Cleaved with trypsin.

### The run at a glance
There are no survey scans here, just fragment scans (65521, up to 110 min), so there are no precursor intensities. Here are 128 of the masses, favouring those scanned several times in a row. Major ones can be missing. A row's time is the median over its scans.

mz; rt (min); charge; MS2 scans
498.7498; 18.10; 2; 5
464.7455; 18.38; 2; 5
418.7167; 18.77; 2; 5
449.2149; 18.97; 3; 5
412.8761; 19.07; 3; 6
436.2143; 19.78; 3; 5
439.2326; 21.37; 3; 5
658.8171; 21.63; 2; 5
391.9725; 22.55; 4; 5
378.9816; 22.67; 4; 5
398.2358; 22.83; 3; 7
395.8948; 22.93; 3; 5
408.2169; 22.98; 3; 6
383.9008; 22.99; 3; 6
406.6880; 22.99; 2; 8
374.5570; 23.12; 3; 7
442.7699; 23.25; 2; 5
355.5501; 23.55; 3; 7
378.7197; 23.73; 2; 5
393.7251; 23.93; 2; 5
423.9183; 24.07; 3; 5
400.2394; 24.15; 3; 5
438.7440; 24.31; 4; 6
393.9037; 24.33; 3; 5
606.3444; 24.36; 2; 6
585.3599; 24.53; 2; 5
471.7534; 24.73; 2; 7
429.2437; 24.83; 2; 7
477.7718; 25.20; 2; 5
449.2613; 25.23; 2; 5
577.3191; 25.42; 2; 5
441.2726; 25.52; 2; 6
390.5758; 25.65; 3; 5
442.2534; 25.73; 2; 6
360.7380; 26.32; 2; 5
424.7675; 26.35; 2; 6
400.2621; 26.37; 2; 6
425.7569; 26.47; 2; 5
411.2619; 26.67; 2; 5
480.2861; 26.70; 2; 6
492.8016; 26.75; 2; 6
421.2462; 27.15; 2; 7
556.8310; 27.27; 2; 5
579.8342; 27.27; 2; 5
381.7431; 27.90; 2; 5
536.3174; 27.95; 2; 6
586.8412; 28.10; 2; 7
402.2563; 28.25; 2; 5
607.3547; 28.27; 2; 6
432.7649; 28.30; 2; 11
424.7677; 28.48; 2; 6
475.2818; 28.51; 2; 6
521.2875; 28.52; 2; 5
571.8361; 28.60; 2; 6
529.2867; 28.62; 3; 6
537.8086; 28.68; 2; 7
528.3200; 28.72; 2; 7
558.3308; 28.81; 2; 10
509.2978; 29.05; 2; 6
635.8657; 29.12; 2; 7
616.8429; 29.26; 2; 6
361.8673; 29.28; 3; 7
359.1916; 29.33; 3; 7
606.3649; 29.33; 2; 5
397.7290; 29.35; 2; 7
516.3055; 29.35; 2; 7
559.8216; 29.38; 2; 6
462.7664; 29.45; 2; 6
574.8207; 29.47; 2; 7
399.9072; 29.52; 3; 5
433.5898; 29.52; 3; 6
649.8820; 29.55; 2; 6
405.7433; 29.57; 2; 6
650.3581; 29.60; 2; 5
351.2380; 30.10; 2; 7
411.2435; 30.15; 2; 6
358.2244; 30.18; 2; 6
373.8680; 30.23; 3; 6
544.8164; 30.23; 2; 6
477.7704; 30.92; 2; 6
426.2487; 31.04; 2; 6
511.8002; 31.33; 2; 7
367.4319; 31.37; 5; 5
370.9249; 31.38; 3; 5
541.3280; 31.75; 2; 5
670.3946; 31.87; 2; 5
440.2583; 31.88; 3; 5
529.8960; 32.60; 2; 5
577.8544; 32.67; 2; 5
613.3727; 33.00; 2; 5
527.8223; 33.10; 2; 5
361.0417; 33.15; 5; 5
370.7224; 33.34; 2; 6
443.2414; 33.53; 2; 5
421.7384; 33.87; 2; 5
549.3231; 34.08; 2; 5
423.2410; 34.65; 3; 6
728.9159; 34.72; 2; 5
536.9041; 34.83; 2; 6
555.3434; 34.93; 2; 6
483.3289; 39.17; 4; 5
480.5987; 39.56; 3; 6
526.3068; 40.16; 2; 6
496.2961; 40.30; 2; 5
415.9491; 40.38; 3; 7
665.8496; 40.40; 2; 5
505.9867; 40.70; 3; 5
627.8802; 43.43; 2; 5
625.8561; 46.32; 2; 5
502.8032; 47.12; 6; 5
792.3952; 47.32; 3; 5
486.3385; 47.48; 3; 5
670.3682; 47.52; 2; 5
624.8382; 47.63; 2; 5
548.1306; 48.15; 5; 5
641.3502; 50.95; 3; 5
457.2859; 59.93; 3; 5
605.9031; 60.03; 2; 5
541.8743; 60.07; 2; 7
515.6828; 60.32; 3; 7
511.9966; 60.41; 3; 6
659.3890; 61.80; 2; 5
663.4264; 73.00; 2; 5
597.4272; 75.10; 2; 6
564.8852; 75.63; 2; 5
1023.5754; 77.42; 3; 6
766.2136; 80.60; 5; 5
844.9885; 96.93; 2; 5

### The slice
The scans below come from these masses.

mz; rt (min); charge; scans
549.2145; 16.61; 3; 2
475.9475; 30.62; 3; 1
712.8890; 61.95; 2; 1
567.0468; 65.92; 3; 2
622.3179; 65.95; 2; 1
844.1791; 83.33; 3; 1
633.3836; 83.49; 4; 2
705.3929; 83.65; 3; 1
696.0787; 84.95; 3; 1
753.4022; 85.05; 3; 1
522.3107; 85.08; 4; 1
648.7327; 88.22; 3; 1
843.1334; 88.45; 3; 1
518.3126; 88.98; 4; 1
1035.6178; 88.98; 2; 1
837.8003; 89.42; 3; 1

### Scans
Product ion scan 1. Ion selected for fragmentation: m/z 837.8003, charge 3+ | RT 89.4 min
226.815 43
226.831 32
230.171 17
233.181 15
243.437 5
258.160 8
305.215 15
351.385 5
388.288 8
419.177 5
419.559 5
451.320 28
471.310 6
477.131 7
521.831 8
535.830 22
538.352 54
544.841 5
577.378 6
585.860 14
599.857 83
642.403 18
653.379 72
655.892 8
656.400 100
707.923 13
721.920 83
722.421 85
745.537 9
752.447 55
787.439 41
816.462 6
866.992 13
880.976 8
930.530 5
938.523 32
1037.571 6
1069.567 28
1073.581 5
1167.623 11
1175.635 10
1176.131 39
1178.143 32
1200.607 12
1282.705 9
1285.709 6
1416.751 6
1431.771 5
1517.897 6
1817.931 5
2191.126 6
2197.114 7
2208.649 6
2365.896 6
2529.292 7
Peptide: [+304.2071]-K[+304.2071]GFEQLMMWVDSK[+304.2071]
Posterior probability: 0.99
Lower-ranked matches: none in contention
Peak annotations: 451.32 y(1), 538.35 y(2), 653.38 y(3), 752.45 y(4), 938.52 y(5), 1069.57 y(6), 1200.61 y(7), 471.31 b(3)^2+, 535.83 b(4)^2+, 599.86 b(5)^2+, 656.40 b(6)^2+, 721.92 b(7)^2+, 787.44 b(8)^2+, 305.22 whole tag, 722.42 b(7)^2+ iso1

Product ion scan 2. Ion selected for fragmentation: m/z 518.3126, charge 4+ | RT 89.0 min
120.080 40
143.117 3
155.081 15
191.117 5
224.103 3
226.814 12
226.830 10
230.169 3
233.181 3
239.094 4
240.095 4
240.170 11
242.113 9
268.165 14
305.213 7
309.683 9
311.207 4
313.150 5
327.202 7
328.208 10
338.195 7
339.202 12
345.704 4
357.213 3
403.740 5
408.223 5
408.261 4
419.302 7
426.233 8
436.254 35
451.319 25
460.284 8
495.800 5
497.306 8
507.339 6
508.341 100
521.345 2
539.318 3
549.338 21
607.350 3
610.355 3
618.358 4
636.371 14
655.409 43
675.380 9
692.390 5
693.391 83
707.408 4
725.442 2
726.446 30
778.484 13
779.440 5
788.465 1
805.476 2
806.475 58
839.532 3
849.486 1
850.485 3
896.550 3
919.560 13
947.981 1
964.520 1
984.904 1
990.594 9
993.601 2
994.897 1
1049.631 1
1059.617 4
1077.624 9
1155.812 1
Peptide: [+304.2071]-MISGILASPGIAFGK[+304.2071]
Posterior probability: 0.99
Lower-ranked matches: none in contention
Peak annotations: 451.32 y(1), 508.34 y(2), 655.41 y(3), 328.21 y(3)^2+, 726.45 y(4), 839.53 y(5), 896.55 y(6), 993.60 y(7), 497.31 y(7)^2+, 436.25 b(1), 549.34 b(2), 636.37 b(3), 693.39 b(4), 806.48 b(5), 919.56 b(6), 990.59 b(7), 1077.62 b(8), 618.36 b(3)-18, 675.38 b(4)-18, 788.47 b(5)-18, 1059.62 b(8)-18, 408.26 a(1), 521.35 a(2), 778.48 a(5), 1049.63 a(8), 155.08 internal-PG, 224.10 internal-SPG-18, 242.11 internal-SPG, 268.17 internal-PGI, 313.15 internal-ASPG, 339.20 internal-PGIA, 120.08 imm. F, 305.21 whole tag

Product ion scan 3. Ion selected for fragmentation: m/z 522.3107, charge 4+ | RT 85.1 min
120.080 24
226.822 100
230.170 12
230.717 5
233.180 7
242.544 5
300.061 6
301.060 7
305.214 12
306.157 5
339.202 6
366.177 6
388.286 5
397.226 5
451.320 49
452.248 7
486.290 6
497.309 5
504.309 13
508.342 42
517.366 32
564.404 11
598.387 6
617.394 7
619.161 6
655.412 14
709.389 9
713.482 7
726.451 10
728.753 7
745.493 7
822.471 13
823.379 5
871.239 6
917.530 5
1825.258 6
Compared with scan 2, the neutral mass is about 15.99 Da heavier. Recurring here: that scan's y(1), y(2), y(3), y(4) and y(7)^2+. Moved by the same mass: scan 2's b(1) to 452.25, b(4) to 709.39, b(5) to 822.47.
Peptide: [+304.2071]-M[+15.9949]ISGILASPGIAFGK[+304.2071]
Posterior probability: 0.99
Lower-ranked matches: none in contention
Peak annotations: 451.32 y(1), 508.34 y(2), 655.41 y(3), 726.45 y(4), 497.31 y(7)^2+, 452.25 b(1), 709.39 b(4), 822.47 b(5), 339.20 internal-PGIA, 120.08 imm. F, 305.21 whole tag

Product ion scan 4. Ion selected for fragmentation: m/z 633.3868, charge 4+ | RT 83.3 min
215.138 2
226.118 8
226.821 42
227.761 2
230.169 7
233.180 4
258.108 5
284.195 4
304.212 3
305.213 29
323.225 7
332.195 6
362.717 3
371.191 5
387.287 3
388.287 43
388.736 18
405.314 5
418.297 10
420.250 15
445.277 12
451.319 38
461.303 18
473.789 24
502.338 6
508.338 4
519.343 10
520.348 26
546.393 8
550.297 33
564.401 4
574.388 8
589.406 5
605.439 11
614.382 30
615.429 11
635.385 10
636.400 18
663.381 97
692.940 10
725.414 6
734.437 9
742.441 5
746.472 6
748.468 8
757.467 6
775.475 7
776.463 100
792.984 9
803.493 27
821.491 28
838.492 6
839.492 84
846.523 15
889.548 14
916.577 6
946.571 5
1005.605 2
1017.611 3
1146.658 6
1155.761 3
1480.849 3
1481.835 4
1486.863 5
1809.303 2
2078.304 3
Peptide: [+304.2071]-GMGLLIGAELK[+304.2071]PQYK[+304.2071]
Posterior probability: 0.99
Lower-ranked matches: none in contention
Peak annotations: 451.32 y(1), 614.38 y(2), 742.44 y(3), 839.49 y(4), 420.25 y(4)^2+, 636.40 y(5)^2+, 692.94 y(6)^2+, 757.47 y(7)^2+, 792.98 y(8)^2+, 821.49 y(9)^2+, 550.30 b(3), 663.38 b(4), 776.46 b(5), 889.55 b(6), 946.57 b(7), 1017.61 b(8), 1146.66 b(9), 846.52 b(11)^2+, 725.41 y(3)-17, 635.39 a(4), 748.47 a(5), 226.12 internal-PQ, 258.11 internal-GAE, 284.20 internal-GLL, 371.19 internal-IGAE, 546.39 internal-LK[+304.2071], 746.47 internal-AELK[+304.2071], 305.21 whole tag

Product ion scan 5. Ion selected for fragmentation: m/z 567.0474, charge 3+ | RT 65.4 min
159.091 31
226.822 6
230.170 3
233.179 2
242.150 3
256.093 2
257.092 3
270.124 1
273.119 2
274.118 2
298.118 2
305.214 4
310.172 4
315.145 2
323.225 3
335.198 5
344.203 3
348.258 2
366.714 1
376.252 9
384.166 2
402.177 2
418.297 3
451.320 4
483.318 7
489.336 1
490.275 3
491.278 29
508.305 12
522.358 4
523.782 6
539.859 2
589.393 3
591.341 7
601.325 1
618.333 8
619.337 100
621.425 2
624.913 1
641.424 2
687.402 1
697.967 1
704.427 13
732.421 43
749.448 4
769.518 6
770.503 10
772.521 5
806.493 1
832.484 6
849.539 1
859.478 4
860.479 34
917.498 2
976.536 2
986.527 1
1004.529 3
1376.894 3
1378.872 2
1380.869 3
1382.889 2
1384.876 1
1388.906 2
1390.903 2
Peptide: [+304.2071]-IK[+304.2071]DLVAK[+304.2071]
Posterior probability: 0.90
Lower-ranked matches: none in contention
Peak annotations: 451.32 y(1), 522.36 y(2), 621.43 y(3), 849.54 y(5), 641.42 y(6)^2+, 418.30 b(1), 483.32 b(3)^2+, 539.86 b(4)^2+, 589.39 b(5)^2+, 624.91 b(6)^2+, 305.21 whole tag

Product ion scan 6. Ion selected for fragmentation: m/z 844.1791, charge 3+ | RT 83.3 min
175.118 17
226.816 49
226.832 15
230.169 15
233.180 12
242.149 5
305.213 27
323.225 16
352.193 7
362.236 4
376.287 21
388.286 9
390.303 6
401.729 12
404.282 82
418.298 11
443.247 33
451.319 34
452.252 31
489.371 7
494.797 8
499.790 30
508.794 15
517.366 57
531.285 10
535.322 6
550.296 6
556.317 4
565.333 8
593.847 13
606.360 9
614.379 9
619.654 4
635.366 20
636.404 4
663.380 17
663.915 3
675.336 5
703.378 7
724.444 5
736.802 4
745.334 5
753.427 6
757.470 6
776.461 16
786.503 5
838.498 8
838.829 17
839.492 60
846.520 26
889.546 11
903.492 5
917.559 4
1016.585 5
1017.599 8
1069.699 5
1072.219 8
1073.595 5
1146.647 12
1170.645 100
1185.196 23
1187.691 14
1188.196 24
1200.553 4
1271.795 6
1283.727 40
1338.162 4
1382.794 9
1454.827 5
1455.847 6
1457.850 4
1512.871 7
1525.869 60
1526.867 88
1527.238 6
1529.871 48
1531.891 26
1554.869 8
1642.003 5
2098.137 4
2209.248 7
The same neutral mass as scan 4, at another charge and at about the same time. The peaks in common include that scan's b(8), b(9), b(11)^2+, y(1), y(2), y(4), y(5)^2+ and y(7)^2+.
Peptide: [+304.2071]-GMGLLIGAELK[+304.2071]PQYK[+304.2071]
Posterior probability: 0.99
Lower-ranked matches: none in contention
Peak annotations: 451.32 y(1), 614.38 y(2), 839.49 y(4), 1271.80 y(5), 636.40 y(5)^2+, 757.47 y(7)^2+, 362.24 b(1), 550.30 b(3), 663.38 b(4), 776.46 b(5), 889.55 b(6), 1017.60 b(8), 1146.65 b(9), 846.52 b(11)^2+, 838.50 p-17^3+, 305.21 whole tag, 838.83 p-17^3+ iso1
Probable co-eluting peptide: [+304.2071]-VIPATILGIQSDR [z=2] - 175.12 y(1), 517.37 b(2), 675.34 y(6), 786.50 b(5), 1073.60 y(10), 1170.65 y(11), 1283.73 y(12)

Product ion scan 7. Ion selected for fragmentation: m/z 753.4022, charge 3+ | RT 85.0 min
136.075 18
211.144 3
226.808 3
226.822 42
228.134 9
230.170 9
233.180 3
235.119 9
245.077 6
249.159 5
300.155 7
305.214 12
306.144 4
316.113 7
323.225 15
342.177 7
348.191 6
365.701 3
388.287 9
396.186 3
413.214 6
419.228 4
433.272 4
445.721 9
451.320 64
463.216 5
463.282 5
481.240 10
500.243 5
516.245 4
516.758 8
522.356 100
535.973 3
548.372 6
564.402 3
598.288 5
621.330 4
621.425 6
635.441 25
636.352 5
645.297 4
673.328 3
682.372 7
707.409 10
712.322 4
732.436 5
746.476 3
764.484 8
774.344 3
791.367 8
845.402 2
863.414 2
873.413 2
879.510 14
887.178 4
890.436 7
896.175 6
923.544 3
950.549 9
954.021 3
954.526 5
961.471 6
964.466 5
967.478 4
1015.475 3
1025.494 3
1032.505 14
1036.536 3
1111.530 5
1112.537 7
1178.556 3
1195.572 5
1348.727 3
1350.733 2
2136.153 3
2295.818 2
Peptide: VQNASYQVAAYLADEIAK[+304.2071]
Posterior probability: 0.99
Lower-ranked matches: none in contention
Peak annotations: 451.32 y(1), 522.36 y(2), 635.44 y(3), 764.48 y(4), 879.51 y(5), 950.55 y(6), 228.13 b(2), 342.18 b(3), 413.21 b(4), 500.24 b(5), 791.37 b(7), 890.44 b(8), 961.47 b(9), 1032.51 b(10), 1195.57 b(11), 746.48 y(4)-18, 396.19 b(4)-17, 645.30 b(6)-18, 774.34 b(7)-17, 873.41 b(8)-17, 1015.48 b(10)-17, 1178.56 b(11)-17, 245.08 internal-DE, 300.16 internal-LAD, 306.14 internal-AAY, 316.11 internal-ADE, 348.19 internal-AYL, 419.23 internal-AAYL, 463.22 internal-YLAD, 136.08 imm. Y, 305.21 whole tag

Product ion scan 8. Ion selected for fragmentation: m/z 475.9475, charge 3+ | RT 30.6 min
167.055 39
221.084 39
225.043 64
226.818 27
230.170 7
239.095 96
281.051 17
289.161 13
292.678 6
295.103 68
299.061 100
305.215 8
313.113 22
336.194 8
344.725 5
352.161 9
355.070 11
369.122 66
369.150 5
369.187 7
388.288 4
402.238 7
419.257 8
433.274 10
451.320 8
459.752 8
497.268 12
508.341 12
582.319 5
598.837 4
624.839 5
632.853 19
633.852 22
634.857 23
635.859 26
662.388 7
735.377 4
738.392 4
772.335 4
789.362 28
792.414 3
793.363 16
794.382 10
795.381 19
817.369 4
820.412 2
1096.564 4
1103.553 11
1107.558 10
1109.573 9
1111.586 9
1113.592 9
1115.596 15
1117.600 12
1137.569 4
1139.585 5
Peptide: [+304.2071]-QVRDDGK[+304.2071]
Posterior probability: 0.75
Lower-ranked matches: another sequence or form 0.25
Peak annotations: 451.32 y(1), 508.34 y(2), 738.39 y(4), 433.27 b(1), 344.73 b(3)^2+, 402.24 b(4)^2+, 459.75 b(5)^2+, 305.22 whole tag

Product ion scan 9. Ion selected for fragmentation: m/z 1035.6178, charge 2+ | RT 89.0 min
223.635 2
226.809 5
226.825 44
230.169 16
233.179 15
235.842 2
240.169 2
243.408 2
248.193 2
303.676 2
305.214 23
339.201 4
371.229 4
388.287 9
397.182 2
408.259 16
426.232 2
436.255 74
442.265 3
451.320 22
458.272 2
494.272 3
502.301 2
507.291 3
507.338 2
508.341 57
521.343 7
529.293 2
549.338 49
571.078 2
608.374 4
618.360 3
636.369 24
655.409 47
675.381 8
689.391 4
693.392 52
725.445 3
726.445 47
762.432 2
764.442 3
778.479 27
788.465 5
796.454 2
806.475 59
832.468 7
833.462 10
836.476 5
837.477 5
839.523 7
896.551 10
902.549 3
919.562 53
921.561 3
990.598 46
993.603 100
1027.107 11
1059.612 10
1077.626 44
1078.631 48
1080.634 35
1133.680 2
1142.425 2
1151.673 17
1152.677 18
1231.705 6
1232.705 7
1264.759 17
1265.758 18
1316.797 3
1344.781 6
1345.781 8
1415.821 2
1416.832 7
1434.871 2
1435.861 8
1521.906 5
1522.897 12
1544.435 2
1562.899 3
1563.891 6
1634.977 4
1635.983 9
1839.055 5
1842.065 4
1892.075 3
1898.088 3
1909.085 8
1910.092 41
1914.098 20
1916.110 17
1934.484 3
The same neutral mass as scan 2, at another charge and at about the same time. The peaks in common include scan 2's b(8), y(1), y(2), y(3), y(4), y(5), y(6) and y(7).
Peptide: [+304.2071]-MISGILASPGIAFGK[+304.2071]
Posterior probability: 0.99
Lower-ranked matches: none in contention
Peak annotations: 451.32 y(1), 508.34 y(2), 655.41 y(3), 726.45 y(4), 839.52 y(5), 896.55 y(6), 993.60 y(7), 1080.63 y(8), 1151.67 y(9), 1264.76 y(10), 1434.87 y(12), 1521.91 y(13), 1634.98 y(14), 436.26 b(1), 549.34 b(2), 636.37 b(3), 693.39 b(4), 806.48 b(5), 919.56 b(6), 990.60 b(7), 1077.63 b(8), 1231.71 b(10), 1344.78 b(11), 1415.82 b(12), 1562.90 b(13), 618.36 b(3)-18, 675.38 b(4)-18, 788.47 b(5)-18, 1059.61 b(8)-18, 408.26 a(1), 521.34 a(2), 608.37 a(3), 778.48 a(5), 1316.80 a(11), 1027.11 p-17^2+, 339.20 internal-PGIA, 371.23 internal-ISGI, 305.21 whole tag, 1078.63 b(8) iso1, 1152.68 y(9) iso1, 1232.71 b(10) iso1, 1265.76 y(10) iso1, 1345.78 b(11) iso1

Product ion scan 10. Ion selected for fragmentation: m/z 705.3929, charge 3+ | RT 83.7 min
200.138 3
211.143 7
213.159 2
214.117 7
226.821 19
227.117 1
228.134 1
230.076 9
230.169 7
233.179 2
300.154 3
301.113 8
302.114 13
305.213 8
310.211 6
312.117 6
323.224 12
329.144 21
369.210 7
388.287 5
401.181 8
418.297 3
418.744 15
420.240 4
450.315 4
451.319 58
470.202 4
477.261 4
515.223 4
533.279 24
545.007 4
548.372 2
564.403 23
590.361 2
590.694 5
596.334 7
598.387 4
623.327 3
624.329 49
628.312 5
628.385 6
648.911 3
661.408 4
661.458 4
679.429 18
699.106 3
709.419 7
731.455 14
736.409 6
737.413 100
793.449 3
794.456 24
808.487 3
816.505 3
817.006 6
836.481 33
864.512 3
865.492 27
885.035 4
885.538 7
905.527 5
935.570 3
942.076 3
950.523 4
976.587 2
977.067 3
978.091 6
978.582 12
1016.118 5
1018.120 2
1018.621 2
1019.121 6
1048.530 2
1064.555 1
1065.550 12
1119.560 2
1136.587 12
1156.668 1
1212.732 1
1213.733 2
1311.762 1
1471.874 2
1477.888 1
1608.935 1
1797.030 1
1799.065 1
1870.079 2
Peptide: [+304.2071]-DGFIVNDALADDLK[+304.2071]
Posterior probability: 0.99
Lower-ranked matches: none in contention
Peak annotations: 451.32 y(1), 564.40 y(2), 679.43 y(3), 794.46 y(4), 865.49 y(5), 978.58 y(6), 420.24 b(1), 477.26 b(2), 624.33 b(3), 737.41 b(4), 836.48 b(5), 950.52 b(6), 1065.55 b(7), 1136.59 b(8), 1048.53 b(7)-17, 1119.56 b(8)-17, 596.33 a(3), 709.42 a(4), 808.49 a(5), 213.16 internal-IV, 214.12 internal-VN, 230.08 internal-ND, 300.15 internal-DAL, 301.11 internal-NDA, 329.14 internal-VND, 305.21 whole tag

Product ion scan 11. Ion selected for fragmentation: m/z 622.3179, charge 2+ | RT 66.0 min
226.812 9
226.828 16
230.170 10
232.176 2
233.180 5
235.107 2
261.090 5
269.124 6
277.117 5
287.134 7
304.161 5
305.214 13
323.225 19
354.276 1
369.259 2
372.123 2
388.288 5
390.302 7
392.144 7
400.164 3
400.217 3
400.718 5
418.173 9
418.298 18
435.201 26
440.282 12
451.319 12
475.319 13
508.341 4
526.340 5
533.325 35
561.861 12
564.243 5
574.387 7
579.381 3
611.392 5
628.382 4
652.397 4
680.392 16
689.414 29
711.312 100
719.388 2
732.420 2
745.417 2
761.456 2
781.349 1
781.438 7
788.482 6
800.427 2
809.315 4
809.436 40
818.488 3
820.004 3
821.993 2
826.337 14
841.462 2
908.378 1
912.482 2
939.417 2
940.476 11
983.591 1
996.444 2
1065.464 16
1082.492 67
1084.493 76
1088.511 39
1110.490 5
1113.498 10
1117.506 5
Peptide: [+304.2071]-LDFEMER
Posterior probability: 0.99
Lower-ranked matches: none in contention
Peak annotations: 304.16 y(2), 435.20 y(3), 564.24 y(4), 711.31 y(5), 826.34 y(6), 418.30 b(1), 533.33 b(2), 680.39 b(3), 809.44 b(4), 940.48 b(5), 287.13 y(2)-17, 418.17 y(3)-17, 809.32 y(6)-17, 390.30 a(1), 652.40 a(3), 781.44 a(4), 912.48 a(5), 392.14 internal-DFE, 305.21 whole tag

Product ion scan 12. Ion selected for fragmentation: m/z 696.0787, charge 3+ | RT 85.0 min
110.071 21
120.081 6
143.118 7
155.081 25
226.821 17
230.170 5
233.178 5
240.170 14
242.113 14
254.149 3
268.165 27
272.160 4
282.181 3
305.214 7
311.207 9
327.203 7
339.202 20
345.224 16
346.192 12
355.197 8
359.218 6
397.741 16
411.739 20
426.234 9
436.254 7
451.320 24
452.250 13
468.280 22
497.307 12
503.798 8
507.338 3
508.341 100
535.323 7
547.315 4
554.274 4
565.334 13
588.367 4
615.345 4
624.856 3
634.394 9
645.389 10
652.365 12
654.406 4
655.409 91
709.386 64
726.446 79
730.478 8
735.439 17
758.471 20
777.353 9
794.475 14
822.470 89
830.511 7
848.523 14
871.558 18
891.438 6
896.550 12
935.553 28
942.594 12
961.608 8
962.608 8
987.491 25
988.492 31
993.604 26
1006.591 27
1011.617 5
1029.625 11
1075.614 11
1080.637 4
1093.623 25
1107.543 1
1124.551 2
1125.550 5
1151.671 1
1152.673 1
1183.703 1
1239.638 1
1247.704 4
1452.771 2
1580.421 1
The same neutral mass as scan 3, in a different charge state and at about the same time. The peaks in common include scan 3's b(1), b(4), b(5), y(1), y(2), y(3), y(4) and y(7)^2+.
Peptide: [+304.2071]-M[+15.9949]ISGILASPGIAFGK[+304.2071]
Posterior probability: 0.99
Lower-ranked matches: none in contention
Peak annotations: 451.32 y(1), 508.34 y(2), 655.41 y(3), 726.45 y(4), 896.55 y(6), 993.60 y(7), 497.31 y(7)^2+, 1080.64 y(8), 1151.67 y(9), 452.25 b(1), 565.33 b(2), 652.37 b(3), 709.39 b(4), 822.47 b(5), 935.55 b(6), 1006.59 b(7), 1093.62 b(8), 1247.70 b(10), 588.37 b(3)-64, 645.39 b(4)-64, 758.47 b(5)-64, 871.56 b(6)-64, 942.59 b(7)-64, 1029.63 b(8)-64, 1075.61 b(8)-18, 1183.70 b(10)-64, 794.48 a(5), 155.08 internal-PG, 242.11 internal-SPG, 254.15 internal-LAS-18, 268.17 internal-PGI, 272.16 internal-LAS, 339.20 internal-PGIA, 355.20 internal-SPGI, 120.08 imm. F, 305.21 whole tag, 1152.67 y(9) iso1
Probable co-eluting peptide: [+304.2071]-MVVTLIHPIAMDDGLR [z=3] - 345.22 y(3), 535.32 b(2), 634.39 b(3), 735.44 b(4), 777.35 y(7), 848.52 b(5), 961.61 b(6), 987.49 y(9), 1124.55 y(10)

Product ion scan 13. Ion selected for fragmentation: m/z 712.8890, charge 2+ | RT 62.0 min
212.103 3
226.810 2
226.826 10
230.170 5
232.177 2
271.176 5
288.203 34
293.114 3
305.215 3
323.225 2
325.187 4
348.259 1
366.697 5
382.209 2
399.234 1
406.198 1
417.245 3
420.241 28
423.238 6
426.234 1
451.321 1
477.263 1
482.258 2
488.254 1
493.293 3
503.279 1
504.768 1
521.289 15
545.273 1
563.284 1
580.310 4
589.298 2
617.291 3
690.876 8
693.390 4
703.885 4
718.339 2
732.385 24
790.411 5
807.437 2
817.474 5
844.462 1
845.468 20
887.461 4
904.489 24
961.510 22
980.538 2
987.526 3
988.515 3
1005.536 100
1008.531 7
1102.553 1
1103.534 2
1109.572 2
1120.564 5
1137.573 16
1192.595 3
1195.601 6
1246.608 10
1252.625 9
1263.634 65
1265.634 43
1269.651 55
Peptide: [+304.2071]-DTPNLYELR
Posterior probability: 0.99
Lower-ranked matches: none in contention
Peak annotations: 288.20 y(2), 417.25 y(3), 580.31 y(4), 693.39 y(5), 807.44 y(6), 904.49 y(7), 1005.54 y(8), 420.24 b(1), 521.29 b(2), 732.39 b(4), 845.47 b(5), 1008.53 b(6), 1137.57 b(7), 271.18 y(2)-17, 399.23 y(3)-18, 563.28 y(4)-17, 790.41 y(6)-17, 887.46 y(7)-17, 987.53 y(8)-18, 988.52 y(8)-17, 493.29 a(2), 817.47 a(5), 980.54 a(6), 1109.57 a(7), 703.89 p-18^2+, 212.10 internal-PN, 293.11 internal-YE, 325.19 internal-PNL, 406.20 internal-LYE, 426.23 internal-TPNL, 488.25 internal-PNLY, 617.29 internal-PNLYE, 305.22 whole tag

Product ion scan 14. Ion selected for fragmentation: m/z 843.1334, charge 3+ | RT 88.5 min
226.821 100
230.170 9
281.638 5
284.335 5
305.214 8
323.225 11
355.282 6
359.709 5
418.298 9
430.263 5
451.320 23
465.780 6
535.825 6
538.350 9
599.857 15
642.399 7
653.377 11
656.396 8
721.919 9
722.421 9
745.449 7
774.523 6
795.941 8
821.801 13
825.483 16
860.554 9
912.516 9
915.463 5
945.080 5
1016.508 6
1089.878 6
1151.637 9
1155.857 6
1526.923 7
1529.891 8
Compared with scan 1, the neutral mass is about 16.00 Da heavier. The peaks in common include scan 1's b(4)^2+, b(5)^2+, b(6)^2+, b(7)^2+, y(1), y(2) and y(3).
Peptide: [+304.2071]-K[+304.2071]GFEQLMM[+15.9949]WVDSK[+304.2071]
Posterior probability: 0.90
Lower-ranked matches: [+304.2071]-K[+304.2071]GFEQLM[+15.9949]MWVDSK[+304.2071] 0.05
Peak annotations (best match): 451.32 y(1), 538.35 y(2), 653.38 y(3), 535.83 b(4)^2+, 599.86 b(5)^2+, 656.40 b(6)^2+, 721.92 b(7)^2+, 821.80 p-64^3+, 305.21 whole tag, 722.42 b(7)^2+ iso1

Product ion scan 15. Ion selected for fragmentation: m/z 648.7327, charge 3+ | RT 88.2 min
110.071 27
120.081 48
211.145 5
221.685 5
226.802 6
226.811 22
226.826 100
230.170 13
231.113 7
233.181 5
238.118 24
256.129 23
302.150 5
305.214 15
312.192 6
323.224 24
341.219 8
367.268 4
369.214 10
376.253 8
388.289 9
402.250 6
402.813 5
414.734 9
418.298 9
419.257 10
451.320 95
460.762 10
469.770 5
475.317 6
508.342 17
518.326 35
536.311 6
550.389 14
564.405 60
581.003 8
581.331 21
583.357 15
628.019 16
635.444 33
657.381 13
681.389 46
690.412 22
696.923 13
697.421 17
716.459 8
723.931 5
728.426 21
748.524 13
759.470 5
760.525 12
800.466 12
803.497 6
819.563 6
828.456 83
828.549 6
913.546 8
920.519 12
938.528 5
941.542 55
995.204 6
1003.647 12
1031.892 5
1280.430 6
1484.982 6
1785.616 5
Peptide: [+304.2071]-NVYFIPSALALK[+304.2071]
Posterior probability: 0.99
Lower-ranked matches: none in contention
Peak annotations: 451.32 y(1), 564.41 y(2), 635.44 y(3), 748.52 y(4), 819.56 y(5), 1003.65 y(7), 419.26 b(1), 518.33 b(2), 681.39 b(3), 828.46 b(4), 941.54 b(5), 800.47 a(4), 913.55 a(5), 211.15 internal-IP, 238.12 internal-PSA-18, 256.13 internal-PSA, 369.21 internal-IPSA, 120.08 imm. F, 305.21 whole tag

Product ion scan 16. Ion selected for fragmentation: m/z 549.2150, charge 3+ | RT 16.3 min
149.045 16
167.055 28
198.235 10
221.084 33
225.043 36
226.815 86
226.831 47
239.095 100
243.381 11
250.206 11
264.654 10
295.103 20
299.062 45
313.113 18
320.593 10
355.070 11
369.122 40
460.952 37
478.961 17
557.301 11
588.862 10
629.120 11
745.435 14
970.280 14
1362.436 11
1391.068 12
Peptide: unidentified

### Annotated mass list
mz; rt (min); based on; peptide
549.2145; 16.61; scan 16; no label
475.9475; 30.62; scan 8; [+304.2071]-QVRDDGK[+304.2071] (uncertain)
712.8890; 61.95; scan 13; [+304.2071]-DTPNLYELR
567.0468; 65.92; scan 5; [+304.2071]-IK[+304.2071]DLVAK[+304.2071]
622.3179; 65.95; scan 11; [+304.2071]-LDFEMER
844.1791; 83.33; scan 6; [+304.2071]-GMGLLIGAELK[+304.2071]PQYK[+304.2071]
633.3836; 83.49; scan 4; [+304.2071]-GMGLLIGAELK[+304.2071]PQYK[+304.2071]
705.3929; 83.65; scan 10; [+304.2071]-DGFIVNDALADDLK[+304.2071]
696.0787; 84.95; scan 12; [+304.2071]-M[+15.9949]ISGILASPGIAFGK[+304.2071]
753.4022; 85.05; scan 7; VQNASYQVAAYLADEIAK[+304.2071]
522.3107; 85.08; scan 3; [+304.2071]-M[+15.9949]ISGILASPGIAFGK[+304.2071]
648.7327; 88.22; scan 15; [+304.2071]-NVYFIPSALALK[+304.2071]
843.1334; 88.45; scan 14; [+304.2071]-K[+304.2071]GFEQLMM[+15.9949]WVDSK[+304.2071] (site uncertain)
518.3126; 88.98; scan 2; [+304.2071]-MISGILASPGIAFGK[+304.2071]
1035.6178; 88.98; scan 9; [+304.2071]-MISGILASPGIAFGK[+304.2071]
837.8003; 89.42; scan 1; [+304.2071]-K[+304.2071]GFEQLMMWVDSK[+304.2071]